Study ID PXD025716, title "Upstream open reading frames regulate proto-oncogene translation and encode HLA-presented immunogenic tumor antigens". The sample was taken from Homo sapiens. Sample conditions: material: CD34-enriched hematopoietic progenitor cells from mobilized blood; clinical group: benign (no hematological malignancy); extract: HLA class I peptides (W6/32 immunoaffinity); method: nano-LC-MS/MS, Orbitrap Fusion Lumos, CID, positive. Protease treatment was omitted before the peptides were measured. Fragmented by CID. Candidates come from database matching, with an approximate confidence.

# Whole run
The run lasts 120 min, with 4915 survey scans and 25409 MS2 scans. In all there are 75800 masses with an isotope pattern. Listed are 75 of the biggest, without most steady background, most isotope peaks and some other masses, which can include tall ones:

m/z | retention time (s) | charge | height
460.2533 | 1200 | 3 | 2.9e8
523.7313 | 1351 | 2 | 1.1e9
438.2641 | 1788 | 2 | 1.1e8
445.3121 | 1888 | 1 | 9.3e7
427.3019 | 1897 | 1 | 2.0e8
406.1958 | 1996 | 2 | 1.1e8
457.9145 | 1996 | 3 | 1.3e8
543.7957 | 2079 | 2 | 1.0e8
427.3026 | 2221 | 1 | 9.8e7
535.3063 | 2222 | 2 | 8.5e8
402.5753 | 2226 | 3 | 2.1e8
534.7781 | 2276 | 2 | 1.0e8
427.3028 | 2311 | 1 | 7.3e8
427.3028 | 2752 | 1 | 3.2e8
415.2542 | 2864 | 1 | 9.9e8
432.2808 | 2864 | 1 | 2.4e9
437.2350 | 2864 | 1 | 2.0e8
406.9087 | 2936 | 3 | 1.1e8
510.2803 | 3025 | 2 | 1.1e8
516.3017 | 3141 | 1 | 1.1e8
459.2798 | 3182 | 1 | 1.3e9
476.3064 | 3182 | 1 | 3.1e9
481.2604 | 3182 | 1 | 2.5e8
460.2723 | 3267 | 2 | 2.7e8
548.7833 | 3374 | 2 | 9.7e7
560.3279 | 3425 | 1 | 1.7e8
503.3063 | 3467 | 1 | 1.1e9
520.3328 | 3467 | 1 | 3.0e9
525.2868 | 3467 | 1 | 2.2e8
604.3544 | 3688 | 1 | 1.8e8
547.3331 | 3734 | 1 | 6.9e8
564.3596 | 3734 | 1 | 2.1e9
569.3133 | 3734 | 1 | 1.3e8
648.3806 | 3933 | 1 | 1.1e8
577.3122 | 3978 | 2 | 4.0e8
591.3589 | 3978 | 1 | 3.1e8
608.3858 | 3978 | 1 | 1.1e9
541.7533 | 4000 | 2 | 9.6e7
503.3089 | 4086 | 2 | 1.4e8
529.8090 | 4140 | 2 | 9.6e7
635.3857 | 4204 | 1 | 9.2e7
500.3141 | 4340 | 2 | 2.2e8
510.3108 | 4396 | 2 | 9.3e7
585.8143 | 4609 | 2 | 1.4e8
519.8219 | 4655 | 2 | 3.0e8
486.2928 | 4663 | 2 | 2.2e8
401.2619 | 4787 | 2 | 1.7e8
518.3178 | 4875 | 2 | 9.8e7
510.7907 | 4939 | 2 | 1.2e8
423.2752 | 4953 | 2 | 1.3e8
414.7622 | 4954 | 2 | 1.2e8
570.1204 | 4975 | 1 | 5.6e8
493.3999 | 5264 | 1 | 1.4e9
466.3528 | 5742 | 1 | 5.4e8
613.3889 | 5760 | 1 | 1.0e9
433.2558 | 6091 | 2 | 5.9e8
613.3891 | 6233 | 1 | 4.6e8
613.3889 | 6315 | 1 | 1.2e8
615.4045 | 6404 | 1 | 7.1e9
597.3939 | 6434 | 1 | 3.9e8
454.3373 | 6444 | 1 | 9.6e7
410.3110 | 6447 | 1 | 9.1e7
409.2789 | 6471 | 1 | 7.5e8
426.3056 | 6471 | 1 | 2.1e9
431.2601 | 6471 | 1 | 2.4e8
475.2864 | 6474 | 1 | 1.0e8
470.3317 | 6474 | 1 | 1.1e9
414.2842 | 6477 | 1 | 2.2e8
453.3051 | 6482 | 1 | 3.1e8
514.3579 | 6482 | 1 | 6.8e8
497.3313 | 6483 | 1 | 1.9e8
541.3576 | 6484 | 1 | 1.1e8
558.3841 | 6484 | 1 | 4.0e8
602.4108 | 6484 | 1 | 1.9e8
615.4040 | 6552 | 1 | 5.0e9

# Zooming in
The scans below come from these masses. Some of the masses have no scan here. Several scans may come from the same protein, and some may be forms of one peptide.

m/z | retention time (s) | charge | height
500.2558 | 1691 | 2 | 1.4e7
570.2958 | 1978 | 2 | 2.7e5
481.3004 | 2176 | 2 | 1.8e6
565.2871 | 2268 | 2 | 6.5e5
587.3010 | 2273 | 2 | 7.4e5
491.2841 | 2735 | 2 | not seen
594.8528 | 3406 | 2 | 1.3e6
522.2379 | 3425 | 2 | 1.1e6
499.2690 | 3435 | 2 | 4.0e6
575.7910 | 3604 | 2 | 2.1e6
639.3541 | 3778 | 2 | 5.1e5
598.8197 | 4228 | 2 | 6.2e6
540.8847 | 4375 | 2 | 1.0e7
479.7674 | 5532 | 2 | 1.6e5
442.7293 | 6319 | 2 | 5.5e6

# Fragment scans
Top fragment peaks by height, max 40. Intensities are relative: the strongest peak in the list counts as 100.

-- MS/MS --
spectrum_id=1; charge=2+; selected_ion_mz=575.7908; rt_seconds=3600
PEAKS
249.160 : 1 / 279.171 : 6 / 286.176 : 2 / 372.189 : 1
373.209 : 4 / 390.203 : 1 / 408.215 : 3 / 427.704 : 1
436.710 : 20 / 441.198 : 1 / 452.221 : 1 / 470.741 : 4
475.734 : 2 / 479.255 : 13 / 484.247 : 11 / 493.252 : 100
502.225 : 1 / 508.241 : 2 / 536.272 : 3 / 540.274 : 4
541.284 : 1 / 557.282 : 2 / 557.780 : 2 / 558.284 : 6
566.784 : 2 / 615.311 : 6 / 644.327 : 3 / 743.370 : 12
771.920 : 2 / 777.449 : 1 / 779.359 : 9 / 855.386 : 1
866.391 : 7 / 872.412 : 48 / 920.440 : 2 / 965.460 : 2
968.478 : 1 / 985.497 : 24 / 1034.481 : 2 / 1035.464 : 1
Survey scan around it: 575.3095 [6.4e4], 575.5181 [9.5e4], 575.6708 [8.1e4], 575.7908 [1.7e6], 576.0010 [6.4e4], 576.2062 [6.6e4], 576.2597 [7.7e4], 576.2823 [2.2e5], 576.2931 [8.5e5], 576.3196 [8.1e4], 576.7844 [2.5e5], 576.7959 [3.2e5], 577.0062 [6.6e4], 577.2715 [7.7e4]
Fragment assignments: y2 = 279.171, b6^2 = 372.189, y3-H2O = 390.203, y3 = 408.215, b7-H2O^2 = 427.704, b7^2 = 436.710, b8-H2O^2 = 484.247, b8^2 = 493.252, b4 = 502.225, y4 = 536.272, parent-H2O^2 = 566.784, b5 = 615.311, b6 = 743.370, b7-NH3 = 855.386, b7 = 872.412, b8-NH3 = 968.478, b8 = 985.497
Plausible peptides:
* RETDLQELF - 0.90
* SERLEQELF - 0.10
The evidence is split between these peptides.
From: Eukaryotic translation initiation factor 3 subunit G (EIF3G, O75821)

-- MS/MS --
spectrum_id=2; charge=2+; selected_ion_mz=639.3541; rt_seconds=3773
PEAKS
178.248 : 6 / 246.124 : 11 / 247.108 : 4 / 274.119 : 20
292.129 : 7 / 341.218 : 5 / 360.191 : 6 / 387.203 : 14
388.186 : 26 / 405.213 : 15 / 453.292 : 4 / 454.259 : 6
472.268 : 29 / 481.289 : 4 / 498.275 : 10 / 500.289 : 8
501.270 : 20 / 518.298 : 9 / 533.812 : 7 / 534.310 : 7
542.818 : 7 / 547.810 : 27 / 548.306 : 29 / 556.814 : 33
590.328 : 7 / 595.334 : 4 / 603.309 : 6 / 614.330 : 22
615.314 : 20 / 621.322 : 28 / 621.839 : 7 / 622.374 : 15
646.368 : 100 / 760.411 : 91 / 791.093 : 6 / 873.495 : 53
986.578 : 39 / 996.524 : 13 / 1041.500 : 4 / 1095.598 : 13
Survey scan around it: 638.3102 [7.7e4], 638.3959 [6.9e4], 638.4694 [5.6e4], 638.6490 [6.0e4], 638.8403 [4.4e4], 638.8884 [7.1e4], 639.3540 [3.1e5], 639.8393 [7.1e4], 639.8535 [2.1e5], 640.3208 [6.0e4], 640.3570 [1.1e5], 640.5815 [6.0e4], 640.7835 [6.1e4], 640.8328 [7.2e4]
Fragment assignments: b2-H2O = 274.119, b2 = 292.129, internal-ILN = 341.218, b3-H2O = 387.203, b3-NH3 = 388.186, b3 = 405.213, internal-LNPR = 481.289, b8-H2O^2 = 498.275, b4-H2O = 500.289, b4-NH3 = 501.270, b4 = 518.298, b9-H2O^2 = 547.810, b9-NH3^2 = 548.306, b9^2 = 556.814, b5-H2O = 614.330, b5-NH3 = 615.314, y5 = 646.368, y6 = 760.411, y7 = 873.495, y8 = 986.578, b8-NH3 = 996.524, b9-NH3 = 1095.598
Plausible peptides:
* QYILNPRQVF - 0.99
From: Diacylglycerol kinase alpha (DGKA, P23743)

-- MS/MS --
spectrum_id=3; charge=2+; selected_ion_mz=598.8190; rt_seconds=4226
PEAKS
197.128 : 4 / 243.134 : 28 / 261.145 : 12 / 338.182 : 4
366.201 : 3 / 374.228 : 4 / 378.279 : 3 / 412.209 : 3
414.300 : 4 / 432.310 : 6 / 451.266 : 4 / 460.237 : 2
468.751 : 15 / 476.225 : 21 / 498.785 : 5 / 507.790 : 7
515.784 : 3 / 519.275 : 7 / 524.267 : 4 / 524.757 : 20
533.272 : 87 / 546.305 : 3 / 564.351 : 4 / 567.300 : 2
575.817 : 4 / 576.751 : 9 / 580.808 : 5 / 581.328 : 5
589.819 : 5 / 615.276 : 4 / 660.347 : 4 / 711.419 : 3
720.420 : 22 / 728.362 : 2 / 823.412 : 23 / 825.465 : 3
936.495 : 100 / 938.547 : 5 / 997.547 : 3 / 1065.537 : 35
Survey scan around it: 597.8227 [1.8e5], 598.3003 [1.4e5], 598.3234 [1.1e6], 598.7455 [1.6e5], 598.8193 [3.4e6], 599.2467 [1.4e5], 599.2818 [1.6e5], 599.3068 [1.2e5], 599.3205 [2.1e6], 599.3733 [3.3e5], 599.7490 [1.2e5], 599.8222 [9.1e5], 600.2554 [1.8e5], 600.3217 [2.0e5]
Fragment assignments: y2-H2O = 243.134, y2 = 261.145, y3 = 374.228, b6^2 = 412.209, b7-NH3^2 = 460.237, b7^2 = 468.751, b8-H2O^2 = 524.267, b8-NH3^2 = 524.757, b8^2 = 533.272, b4 = 546.305, parent-H2O^2 = 589.819, b5 = 660.347, b6 = 823.412, b7 = 936.495, b8 = 1065.537
Plausible peptides:
* RLFENYIEL - 0.99
From: Exocyst complex component 2 (EXOC2, Q96KP1)

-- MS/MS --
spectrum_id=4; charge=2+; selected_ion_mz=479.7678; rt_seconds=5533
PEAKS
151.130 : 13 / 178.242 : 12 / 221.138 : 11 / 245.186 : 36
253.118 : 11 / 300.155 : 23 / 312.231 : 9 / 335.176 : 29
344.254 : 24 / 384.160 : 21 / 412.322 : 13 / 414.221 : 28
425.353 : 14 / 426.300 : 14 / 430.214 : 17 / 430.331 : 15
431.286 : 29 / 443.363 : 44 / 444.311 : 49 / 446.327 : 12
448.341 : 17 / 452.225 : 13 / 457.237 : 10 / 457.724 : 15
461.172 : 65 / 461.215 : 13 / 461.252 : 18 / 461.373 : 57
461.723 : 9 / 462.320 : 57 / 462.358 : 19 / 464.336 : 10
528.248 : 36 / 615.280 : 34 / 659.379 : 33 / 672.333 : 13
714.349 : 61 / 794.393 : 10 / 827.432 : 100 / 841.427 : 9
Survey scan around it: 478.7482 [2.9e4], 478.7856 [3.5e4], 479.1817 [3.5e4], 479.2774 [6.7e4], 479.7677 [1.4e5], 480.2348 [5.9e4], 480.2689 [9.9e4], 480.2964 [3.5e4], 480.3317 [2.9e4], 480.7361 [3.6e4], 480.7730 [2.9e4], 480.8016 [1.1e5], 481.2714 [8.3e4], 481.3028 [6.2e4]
Fragment assignments: y2 = 245.186, b3 = 300.155, y3 = 344.254, y4 = 431.286, b5 = 528.248, b6 = 615.280, y6 = 659.379, b7 = 714.349, b8 = 827.432
Plausible peptides:
* ALDPMSVLL - 0.99
From: Lysosomal Pro-X carboxypeptidase (PRCP, P42785)

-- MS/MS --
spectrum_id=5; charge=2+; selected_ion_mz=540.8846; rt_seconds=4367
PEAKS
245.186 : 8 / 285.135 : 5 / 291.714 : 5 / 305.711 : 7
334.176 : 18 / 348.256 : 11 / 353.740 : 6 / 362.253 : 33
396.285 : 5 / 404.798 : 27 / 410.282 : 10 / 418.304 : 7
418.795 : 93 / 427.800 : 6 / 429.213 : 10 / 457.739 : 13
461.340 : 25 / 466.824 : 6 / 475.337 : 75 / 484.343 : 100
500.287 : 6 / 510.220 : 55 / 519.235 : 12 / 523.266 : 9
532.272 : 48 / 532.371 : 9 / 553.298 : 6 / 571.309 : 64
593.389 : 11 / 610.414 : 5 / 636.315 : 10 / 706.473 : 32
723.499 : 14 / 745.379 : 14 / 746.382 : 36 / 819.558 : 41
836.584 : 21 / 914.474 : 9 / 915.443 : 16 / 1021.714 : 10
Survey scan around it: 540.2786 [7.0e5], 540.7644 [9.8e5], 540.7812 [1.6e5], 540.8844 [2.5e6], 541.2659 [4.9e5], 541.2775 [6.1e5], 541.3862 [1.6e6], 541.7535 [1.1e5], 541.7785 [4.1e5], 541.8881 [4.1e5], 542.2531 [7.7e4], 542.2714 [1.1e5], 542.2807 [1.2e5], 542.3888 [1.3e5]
Fragment assignments: y2 = 245.186, b5^2 = 305.711, b6-NH3^2 = 353.740, b6^2 = 362.253, b7-NH3^2 = 410.282, b7^2 = 418.795, b8-NH3^2 = 466.824, b8^2 = 475.337, parent-NH3^2 = 532.371, b5-NH3 = 593.389, b5 = 610.414, b6-NH3 = 706.473, b6 = 723.499, b7-NH3 = 819.558, b7 = 836.584
Plausible peptides:
* RRALLLLLL - 0.80
* ALRRLLLLL - 0.15
The evidence is split between these peptides.
From: Lysosomal Pro-X carboxypeptidase (PRCP, P42785), if the peptide is right

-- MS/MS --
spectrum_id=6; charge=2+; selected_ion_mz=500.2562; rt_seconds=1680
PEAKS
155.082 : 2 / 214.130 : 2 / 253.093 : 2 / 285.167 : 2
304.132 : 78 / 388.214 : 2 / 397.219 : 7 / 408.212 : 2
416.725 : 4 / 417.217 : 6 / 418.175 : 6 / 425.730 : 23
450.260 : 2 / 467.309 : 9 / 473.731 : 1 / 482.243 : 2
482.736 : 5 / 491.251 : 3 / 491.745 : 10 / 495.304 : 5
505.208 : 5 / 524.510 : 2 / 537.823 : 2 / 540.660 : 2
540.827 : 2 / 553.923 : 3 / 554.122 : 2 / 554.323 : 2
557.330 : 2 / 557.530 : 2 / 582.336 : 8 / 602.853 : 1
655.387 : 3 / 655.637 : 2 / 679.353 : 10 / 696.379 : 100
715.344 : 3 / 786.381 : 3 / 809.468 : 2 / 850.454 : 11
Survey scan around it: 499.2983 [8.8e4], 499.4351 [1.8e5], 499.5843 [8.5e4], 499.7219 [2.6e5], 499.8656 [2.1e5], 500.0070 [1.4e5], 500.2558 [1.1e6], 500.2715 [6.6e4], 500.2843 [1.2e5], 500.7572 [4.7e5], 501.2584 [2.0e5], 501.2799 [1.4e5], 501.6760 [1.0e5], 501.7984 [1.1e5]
Fragment assignments: internal-PG = 155.082, b2 = 214.130, b3 = 285.167, y3 = 304.132, b8-H2O^2 = 388.214, b8^2 = 397.219, b9-H2O^2 = 416.725, b9-NH3^2 = 417.217, y4 = 418.175, b9^2 = 425.730, a5 = 467.309, parent-H2O^2 = 491.251, parent-NH3^2 = 491.745, b5 = 495.304, y5 = 505.208, b6 = 582.336, b7-NH3 = 679.353, b7 = 696.379, y7 = 715.344, y8 = 786.381, b9 = 850.454
Plausible peptides:
* GRAPISNPGM - 0.99
From: Replication protein A 32 kDa subunit (RPA2, P15927)

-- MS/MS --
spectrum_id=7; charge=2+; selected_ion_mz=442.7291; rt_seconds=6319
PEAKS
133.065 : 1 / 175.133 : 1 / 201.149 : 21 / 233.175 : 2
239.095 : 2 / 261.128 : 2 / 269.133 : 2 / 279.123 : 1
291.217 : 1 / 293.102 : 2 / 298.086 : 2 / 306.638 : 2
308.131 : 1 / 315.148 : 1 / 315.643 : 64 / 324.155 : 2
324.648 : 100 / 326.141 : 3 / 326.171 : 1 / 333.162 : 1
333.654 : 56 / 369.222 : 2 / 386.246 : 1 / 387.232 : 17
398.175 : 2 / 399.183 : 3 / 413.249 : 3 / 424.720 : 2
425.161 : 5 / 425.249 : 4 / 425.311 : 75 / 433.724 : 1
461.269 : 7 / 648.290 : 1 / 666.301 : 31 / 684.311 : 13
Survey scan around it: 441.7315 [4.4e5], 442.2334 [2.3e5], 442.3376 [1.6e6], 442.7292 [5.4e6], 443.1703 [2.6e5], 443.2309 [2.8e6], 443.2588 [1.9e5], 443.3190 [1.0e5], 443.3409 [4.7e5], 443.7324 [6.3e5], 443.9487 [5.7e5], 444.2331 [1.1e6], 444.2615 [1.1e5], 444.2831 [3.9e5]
Fragment assignments: nothing assigned
Plausible peptides: none found

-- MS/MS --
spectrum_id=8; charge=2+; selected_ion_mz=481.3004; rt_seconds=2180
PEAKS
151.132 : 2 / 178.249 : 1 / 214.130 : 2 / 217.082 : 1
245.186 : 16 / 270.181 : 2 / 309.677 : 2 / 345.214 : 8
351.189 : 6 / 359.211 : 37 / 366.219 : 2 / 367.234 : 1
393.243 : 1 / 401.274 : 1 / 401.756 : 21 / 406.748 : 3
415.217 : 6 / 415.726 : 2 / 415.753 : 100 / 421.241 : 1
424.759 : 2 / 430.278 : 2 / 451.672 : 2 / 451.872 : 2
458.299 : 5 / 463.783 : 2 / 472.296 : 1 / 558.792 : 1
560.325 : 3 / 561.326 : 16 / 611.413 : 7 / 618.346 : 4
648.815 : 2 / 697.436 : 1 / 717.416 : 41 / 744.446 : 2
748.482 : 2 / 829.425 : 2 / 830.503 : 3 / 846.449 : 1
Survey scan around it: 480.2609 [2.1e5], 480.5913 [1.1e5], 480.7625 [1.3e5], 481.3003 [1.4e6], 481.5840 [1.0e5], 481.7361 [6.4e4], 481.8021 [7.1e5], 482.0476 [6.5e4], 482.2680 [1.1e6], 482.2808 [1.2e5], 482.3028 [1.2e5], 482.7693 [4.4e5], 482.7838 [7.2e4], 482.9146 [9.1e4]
Fragment assignments: b2 = 214.130, y2 = 245.186, internal-IGV = 270.181, b6^2 = 309.677, b3 = 351.189, b7^2 = 359.211, internal-PIGV = 367.234, y4 = 401.274, b8-H2O^2 = 406.748, b8^2 = 415.753, parent-H2O^2 = 472.296, b5 = 561.326, y6 = 611.413, b6 = 618.346, b7 = 717.416, b8 = 830.503
Plausible peptides:
* GRHPIGVLL - 0.99
From: Protein MEMO1 (MEMO1, Q9Y316)

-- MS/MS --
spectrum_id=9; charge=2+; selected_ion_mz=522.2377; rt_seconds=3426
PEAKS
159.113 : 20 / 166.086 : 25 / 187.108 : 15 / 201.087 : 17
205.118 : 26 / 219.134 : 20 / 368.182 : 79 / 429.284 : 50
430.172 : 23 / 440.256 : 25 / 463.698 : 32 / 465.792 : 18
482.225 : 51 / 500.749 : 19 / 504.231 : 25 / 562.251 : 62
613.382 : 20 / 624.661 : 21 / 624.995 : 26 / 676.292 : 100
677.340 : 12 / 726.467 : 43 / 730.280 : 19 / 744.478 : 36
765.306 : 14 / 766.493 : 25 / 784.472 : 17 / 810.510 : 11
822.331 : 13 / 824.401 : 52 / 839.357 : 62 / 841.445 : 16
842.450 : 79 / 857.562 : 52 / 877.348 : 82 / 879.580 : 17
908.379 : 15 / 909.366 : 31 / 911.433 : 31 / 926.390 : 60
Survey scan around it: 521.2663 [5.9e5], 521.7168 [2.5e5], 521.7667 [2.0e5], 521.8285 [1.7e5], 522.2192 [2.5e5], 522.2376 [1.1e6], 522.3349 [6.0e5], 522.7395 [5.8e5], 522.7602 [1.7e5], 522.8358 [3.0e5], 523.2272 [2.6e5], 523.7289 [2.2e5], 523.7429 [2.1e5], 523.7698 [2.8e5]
Fragment assignments: y2-H2O = 187.108, y2 = 205.118, y3 = 368.182, y4 = 482.225, b5 = 562.251, b6 = 676.292, y7-H2O = 765.306, b7-NH3 = 822.331, b7 = 839.357, b8-H2O = 908.379, b8-NH3 = 909.366, b8 = 926.390
Plausible peptides:
* FIDDANYSV - 0.99
From: Antizyme inhibitor 1 (AZIN1, O14977)

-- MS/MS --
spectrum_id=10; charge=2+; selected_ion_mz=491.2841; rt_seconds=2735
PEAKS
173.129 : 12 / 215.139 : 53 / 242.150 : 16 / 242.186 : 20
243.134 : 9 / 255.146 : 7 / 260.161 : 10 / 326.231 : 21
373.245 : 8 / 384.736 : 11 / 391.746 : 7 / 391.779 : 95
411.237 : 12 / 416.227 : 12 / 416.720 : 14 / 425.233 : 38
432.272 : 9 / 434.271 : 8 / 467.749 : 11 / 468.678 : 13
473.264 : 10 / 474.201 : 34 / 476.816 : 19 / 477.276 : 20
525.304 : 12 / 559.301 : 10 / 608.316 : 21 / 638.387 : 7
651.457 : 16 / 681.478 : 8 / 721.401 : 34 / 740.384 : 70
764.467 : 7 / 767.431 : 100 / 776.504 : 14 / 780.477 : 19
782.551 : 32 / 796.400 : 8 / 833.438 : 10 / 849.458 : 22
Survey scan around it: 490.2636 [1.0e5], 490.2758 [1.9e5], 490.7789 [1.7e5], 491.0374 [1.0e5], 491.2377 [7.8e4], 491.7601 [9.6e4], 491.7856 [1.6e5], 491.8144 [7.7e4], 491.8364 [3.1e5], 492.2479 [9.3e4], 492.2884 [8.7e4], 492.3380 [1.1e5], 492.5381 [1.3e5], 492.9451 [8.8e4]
Fragment assignments: y2 = 215.139, b2 = 242.186, b5 = 525.304, b6 = 638.387, y7 = 740.384, b7 = 767.431
Plausible peptides:
* KLPGELEPV - 0.98
From: Eukaryotic translation initiation factor 3 subunit G (EIF3G, O75821)

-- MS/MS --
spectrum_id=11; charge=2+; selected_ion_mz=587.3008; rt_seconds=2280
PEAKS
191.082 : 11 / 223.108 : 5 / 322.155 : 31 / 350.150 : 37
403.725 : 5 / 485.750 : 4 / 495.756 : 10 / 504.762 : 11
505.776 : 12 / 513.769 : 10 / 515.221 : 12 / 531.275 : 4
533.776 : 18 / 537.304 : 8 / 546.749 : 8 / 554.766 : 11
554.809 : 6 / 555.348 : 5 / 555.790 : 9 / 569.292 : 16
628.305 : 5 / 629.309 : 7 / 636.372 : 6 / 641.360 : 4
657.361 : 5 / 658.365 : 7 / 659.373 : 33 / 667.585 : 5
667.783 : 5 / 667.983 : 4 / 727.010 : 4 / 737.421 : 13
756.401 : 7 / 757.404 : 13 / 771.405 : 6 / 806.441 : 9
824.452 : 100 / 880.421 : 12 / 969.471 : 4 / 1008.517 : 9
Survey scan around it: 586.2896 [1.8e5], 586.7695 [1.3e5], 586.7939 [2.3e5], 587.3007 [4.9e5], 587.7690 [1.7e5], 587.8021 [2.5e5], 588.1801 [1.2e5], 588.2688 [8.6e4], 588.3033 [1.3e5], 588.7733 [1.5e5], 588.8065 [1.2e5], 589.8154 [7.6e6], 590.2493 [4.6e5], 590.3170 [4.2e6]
Fragment assignments: a2 = 322.155, b2 = 350.150, y7-H2O^2 = 403.725, b8-H2O^2 = 495.756, b8^2 = 504.762, y4 = 537.304, y5 = 636.372, y6 = 737.421, y7-H2O = 806.441, y7 = 824.452, b7 = 880.421, b8 = 1008.517
Plausible peptides:
* YWSTVKDKF - 0.99
From: Apolipoprotein C-III (APOC3, P02656)
Likely co-fragmented peptide: RENDIKSYF (2+, m/z 586.29): b4 = 515.221, b5 = 628.305, y5 = 657.361, b6 = 756.401

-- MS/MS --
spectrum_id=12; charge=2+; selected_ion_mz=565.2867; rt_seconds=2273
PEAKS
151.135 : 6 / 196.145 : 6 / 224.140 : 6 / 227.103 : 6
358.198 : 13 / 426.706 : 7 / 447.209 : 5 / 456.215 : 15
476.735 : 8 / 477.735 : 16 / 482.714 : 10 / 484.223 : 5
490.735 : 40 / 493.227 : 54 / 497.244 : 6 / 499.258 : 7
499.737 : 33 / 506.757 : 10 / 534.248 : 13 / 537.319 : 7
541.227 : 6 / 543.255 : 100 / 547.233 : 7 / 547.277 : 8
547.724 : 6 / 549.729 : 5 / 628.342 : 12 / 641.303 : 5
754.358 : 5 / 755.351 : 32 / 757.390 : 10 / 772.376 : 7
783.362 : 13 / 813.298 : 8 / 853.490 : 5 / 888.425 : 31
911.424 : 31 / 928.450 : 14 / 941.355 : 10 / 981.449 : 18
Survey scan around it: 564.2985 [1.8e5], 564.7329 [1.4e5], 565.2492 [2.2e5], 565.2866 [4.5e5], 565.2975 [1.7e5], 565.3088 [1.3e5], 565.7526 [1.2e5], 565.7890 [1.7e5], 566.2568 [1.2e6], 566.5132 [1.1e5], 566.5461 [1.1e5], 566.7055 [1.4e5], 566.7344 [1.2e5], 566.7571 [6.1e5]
Fragment assignments: b2-H2O = 224.140, y3 = 358.198, b7-NH3^2 = 426.706, b4-H2O = 484.223, b8-H2O^2 = 490.735, internal-ERNP = 497.244, b8^2 = 499.737, y5 = 628.342, b5-NH3 = 641.303, b6-NH3 = 755.351, y6 = 757.390, b6 = 772.376, y7 = 888.425, b8-NH3 = 981.449
Plausible peptides:
* QLMERNPEI - 0.99
From: Ubiquilin-4 (UBQLN4, Q9NRR5)

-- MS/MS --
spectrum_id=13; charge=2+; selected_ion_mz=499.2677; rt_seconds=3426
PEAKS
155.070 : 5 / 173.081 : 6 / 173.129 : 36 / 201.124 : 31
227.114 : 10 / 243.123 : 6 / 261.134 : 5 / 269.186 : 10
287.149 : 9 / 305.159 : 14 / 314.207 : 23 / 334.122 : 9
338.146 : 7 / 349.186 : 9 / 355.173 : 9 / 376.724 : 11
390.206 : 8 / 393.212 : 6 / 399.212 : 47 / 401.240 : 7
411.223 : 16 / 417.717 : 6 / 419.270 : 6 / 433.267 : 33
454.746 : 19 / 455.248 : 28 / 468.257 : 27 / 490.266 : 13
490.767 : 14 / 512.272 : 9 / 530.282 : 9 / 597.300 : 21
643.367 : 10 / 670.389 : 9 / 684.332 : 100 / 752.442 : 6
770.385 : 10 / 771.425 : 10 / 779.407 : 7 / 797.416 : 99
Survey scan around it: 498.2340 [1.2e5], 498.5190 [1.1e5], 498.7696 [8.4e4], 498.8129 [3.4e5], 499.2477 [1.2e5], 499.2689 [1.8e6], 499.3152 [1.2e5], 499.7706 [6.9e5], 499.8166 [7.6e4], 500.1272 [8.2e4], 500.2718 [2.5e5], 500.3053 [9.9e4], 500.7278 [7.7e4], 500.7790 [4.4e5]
Fragment assignments: a2 = 173.129, b2 = 201.124, y2 = 227.114, b3 = 314.207, y3-NH3 = 338.146, y3 = 355.173, y7-H2O^2 = 390.206, y7^2 = 399.212, b4 = 401.240, b8^2 = 454.746, y4 = 468.257, parent-H2O^2 = 490.266, parent-H2O^2 M+1 = 490.767, b5-H2O = 512.272, b5 = 530.282, y5 = 597.300, b6 = 643.367, y6 = 684.332, b7 = 771.425, y7-H2O = 779.407, y7 = 797.416
Plausible peptides:
* SLLSELQHA - 0.99
From: Guanylate-binding protein 5 (GBP5, Q96PP8)

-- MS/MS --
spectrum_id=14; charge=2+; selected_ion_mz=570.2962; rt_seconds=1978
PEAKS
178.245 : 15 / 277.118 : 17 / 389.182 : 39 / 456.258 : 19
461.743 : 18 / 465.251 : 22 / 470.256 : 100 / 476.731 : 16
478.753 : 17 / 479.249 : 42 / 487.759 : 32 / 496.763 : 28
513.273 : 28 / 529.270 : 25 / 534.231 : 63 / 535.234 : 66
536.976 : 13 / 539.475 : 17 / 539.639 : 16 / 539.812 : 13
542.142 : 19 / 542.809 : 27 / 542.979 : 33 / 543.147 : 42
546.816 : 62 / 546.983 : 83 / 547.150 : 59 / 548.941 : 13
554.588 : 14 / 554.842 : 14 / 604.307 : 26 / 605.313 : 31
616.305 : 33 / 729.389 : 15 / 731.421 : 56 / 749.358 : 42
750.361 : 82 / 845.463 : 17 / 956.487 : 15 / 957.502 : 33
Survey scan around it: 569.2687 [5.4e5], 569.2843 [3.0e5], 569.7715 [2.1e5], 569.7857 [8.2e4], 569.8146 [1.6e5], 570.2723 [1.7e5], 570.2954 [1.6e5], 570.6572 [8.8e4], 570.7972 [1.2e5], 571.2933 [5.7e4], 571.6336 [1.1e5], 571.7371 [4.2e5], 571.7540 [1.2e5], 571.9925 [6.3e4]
Fragment assignments: y2-H2O = 277.118, b4 = 456.258, y7-NH3^2 = 461.743, y7^2 = 470.256, b8-H2O^2 = 478.753, b8^2 = 487.759, b6 = 731.421, b7 = 845.463, b8-H2O = 956.487
Plausible peptides:
* AEVRFKNEF - 0.99
From: C-type lectin domain family 4 member A (CLEC4A, Q9UMR7)

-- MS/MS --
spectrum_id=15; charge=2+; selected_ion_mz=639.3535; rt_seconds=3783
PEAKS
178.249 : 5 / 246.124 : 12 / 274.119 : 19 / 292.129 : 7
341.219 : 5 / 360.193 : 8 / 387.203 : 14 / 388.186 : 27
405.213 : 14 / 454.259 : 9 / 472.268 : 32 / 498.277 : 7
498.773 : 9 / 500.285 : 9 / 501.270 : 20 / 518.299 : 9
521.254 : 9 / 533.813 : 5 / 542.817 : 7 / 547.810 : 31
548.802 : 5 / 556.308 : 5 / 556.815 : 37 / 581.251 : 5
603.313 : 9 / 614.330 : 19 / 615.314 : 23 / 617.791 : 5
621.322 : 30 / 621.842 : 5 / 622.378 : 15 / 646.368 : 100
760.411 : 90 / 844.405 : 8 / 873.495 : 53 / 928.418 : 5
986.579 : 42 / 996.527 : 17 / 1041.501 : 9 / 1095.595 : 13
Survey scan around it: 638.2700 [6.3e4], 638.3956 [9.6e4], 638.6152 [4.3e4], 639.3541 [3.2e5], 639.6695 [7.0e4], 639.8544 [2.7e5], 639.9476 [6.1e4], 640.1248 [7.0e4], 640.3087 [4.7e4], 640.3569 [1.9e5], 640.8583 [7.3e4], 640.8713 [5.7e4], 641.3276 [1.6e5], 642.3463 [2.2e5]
Same precursor as scan 2 and at about the same time. Recurring here: scan 2's b2, b3, b4, b9^2, y5, y6, y7 and y8.
Fragment assignments: b2-H2O = 274.119, b2 = 292.129, internal-ILN = 341.219, b3-H2O = 387.203, b3-NH3 = 388.186, b3 = 405.213, b8-H2O^2 = 498.277, b4-H2O = 500.285, b4-NH3 = 501.270, b4 = 518.299, b9-H2O^2 = 547.810, b9^2 = 556.815, b5-H2O = 614.330, b5-NH3 = 615.314, y5 = 646.368, y6 = 760.411, y7 = 873.495, y8 = 986.579, b8-NH3 = 996.527, b9-NH3 = 1095.595
Plausible peptides:
* QYILNPRQVF - 0.99
From: Diacylglycerol kinase alpha (DGKA, P23743)

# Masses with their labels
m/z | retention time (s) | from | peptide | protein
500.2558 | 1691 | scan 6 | GRAPISNPGM | RPA2
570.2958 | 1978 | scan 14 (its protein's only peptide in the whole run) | AEVRFKNEF | CLEC4A (rests on one peptide)
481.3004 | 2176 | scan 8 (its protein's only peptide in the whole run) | GRHPIGVLL | MEMO1 (rests on one peptide)
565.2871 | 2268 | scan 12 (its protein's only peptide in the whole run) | QLMERNPEI | UBQLN4 (rests on one peptide)
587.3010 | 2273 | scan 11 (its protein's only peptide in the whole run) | YWSTVKDKF | APOC3 (rests on one peptide)
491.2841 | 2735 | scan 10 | KLPGELEPV | EIF3G
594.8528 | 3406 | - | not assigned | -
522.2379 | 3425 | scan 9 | FIDDANYSV | AZIN1
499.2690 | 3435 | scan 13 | SLLSELQHA | GBP5
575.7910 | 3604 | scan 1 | RETDLQELF | EIF3G
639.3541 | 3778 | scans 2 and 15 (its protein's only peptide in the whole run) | QYILNPRQVF | DGKA (rests on one peptide)
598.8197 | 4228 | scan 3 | RLFENYIEL | EXOC2
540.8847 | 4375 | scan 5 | RRALLLLLL (uncertain) | PRCP, if the peptide is right
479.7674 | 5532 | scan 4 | ALDPMSVLL | PRCP
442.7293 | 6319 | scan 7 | not assigned | -

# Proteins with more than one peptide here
- Scans 1 and 10: 2 peptides of Eukaryotic translation initiation factor 3 subunit G (EIF3G, O75821). These scans cover residues 195-203 and 251-259 of its 320 residues.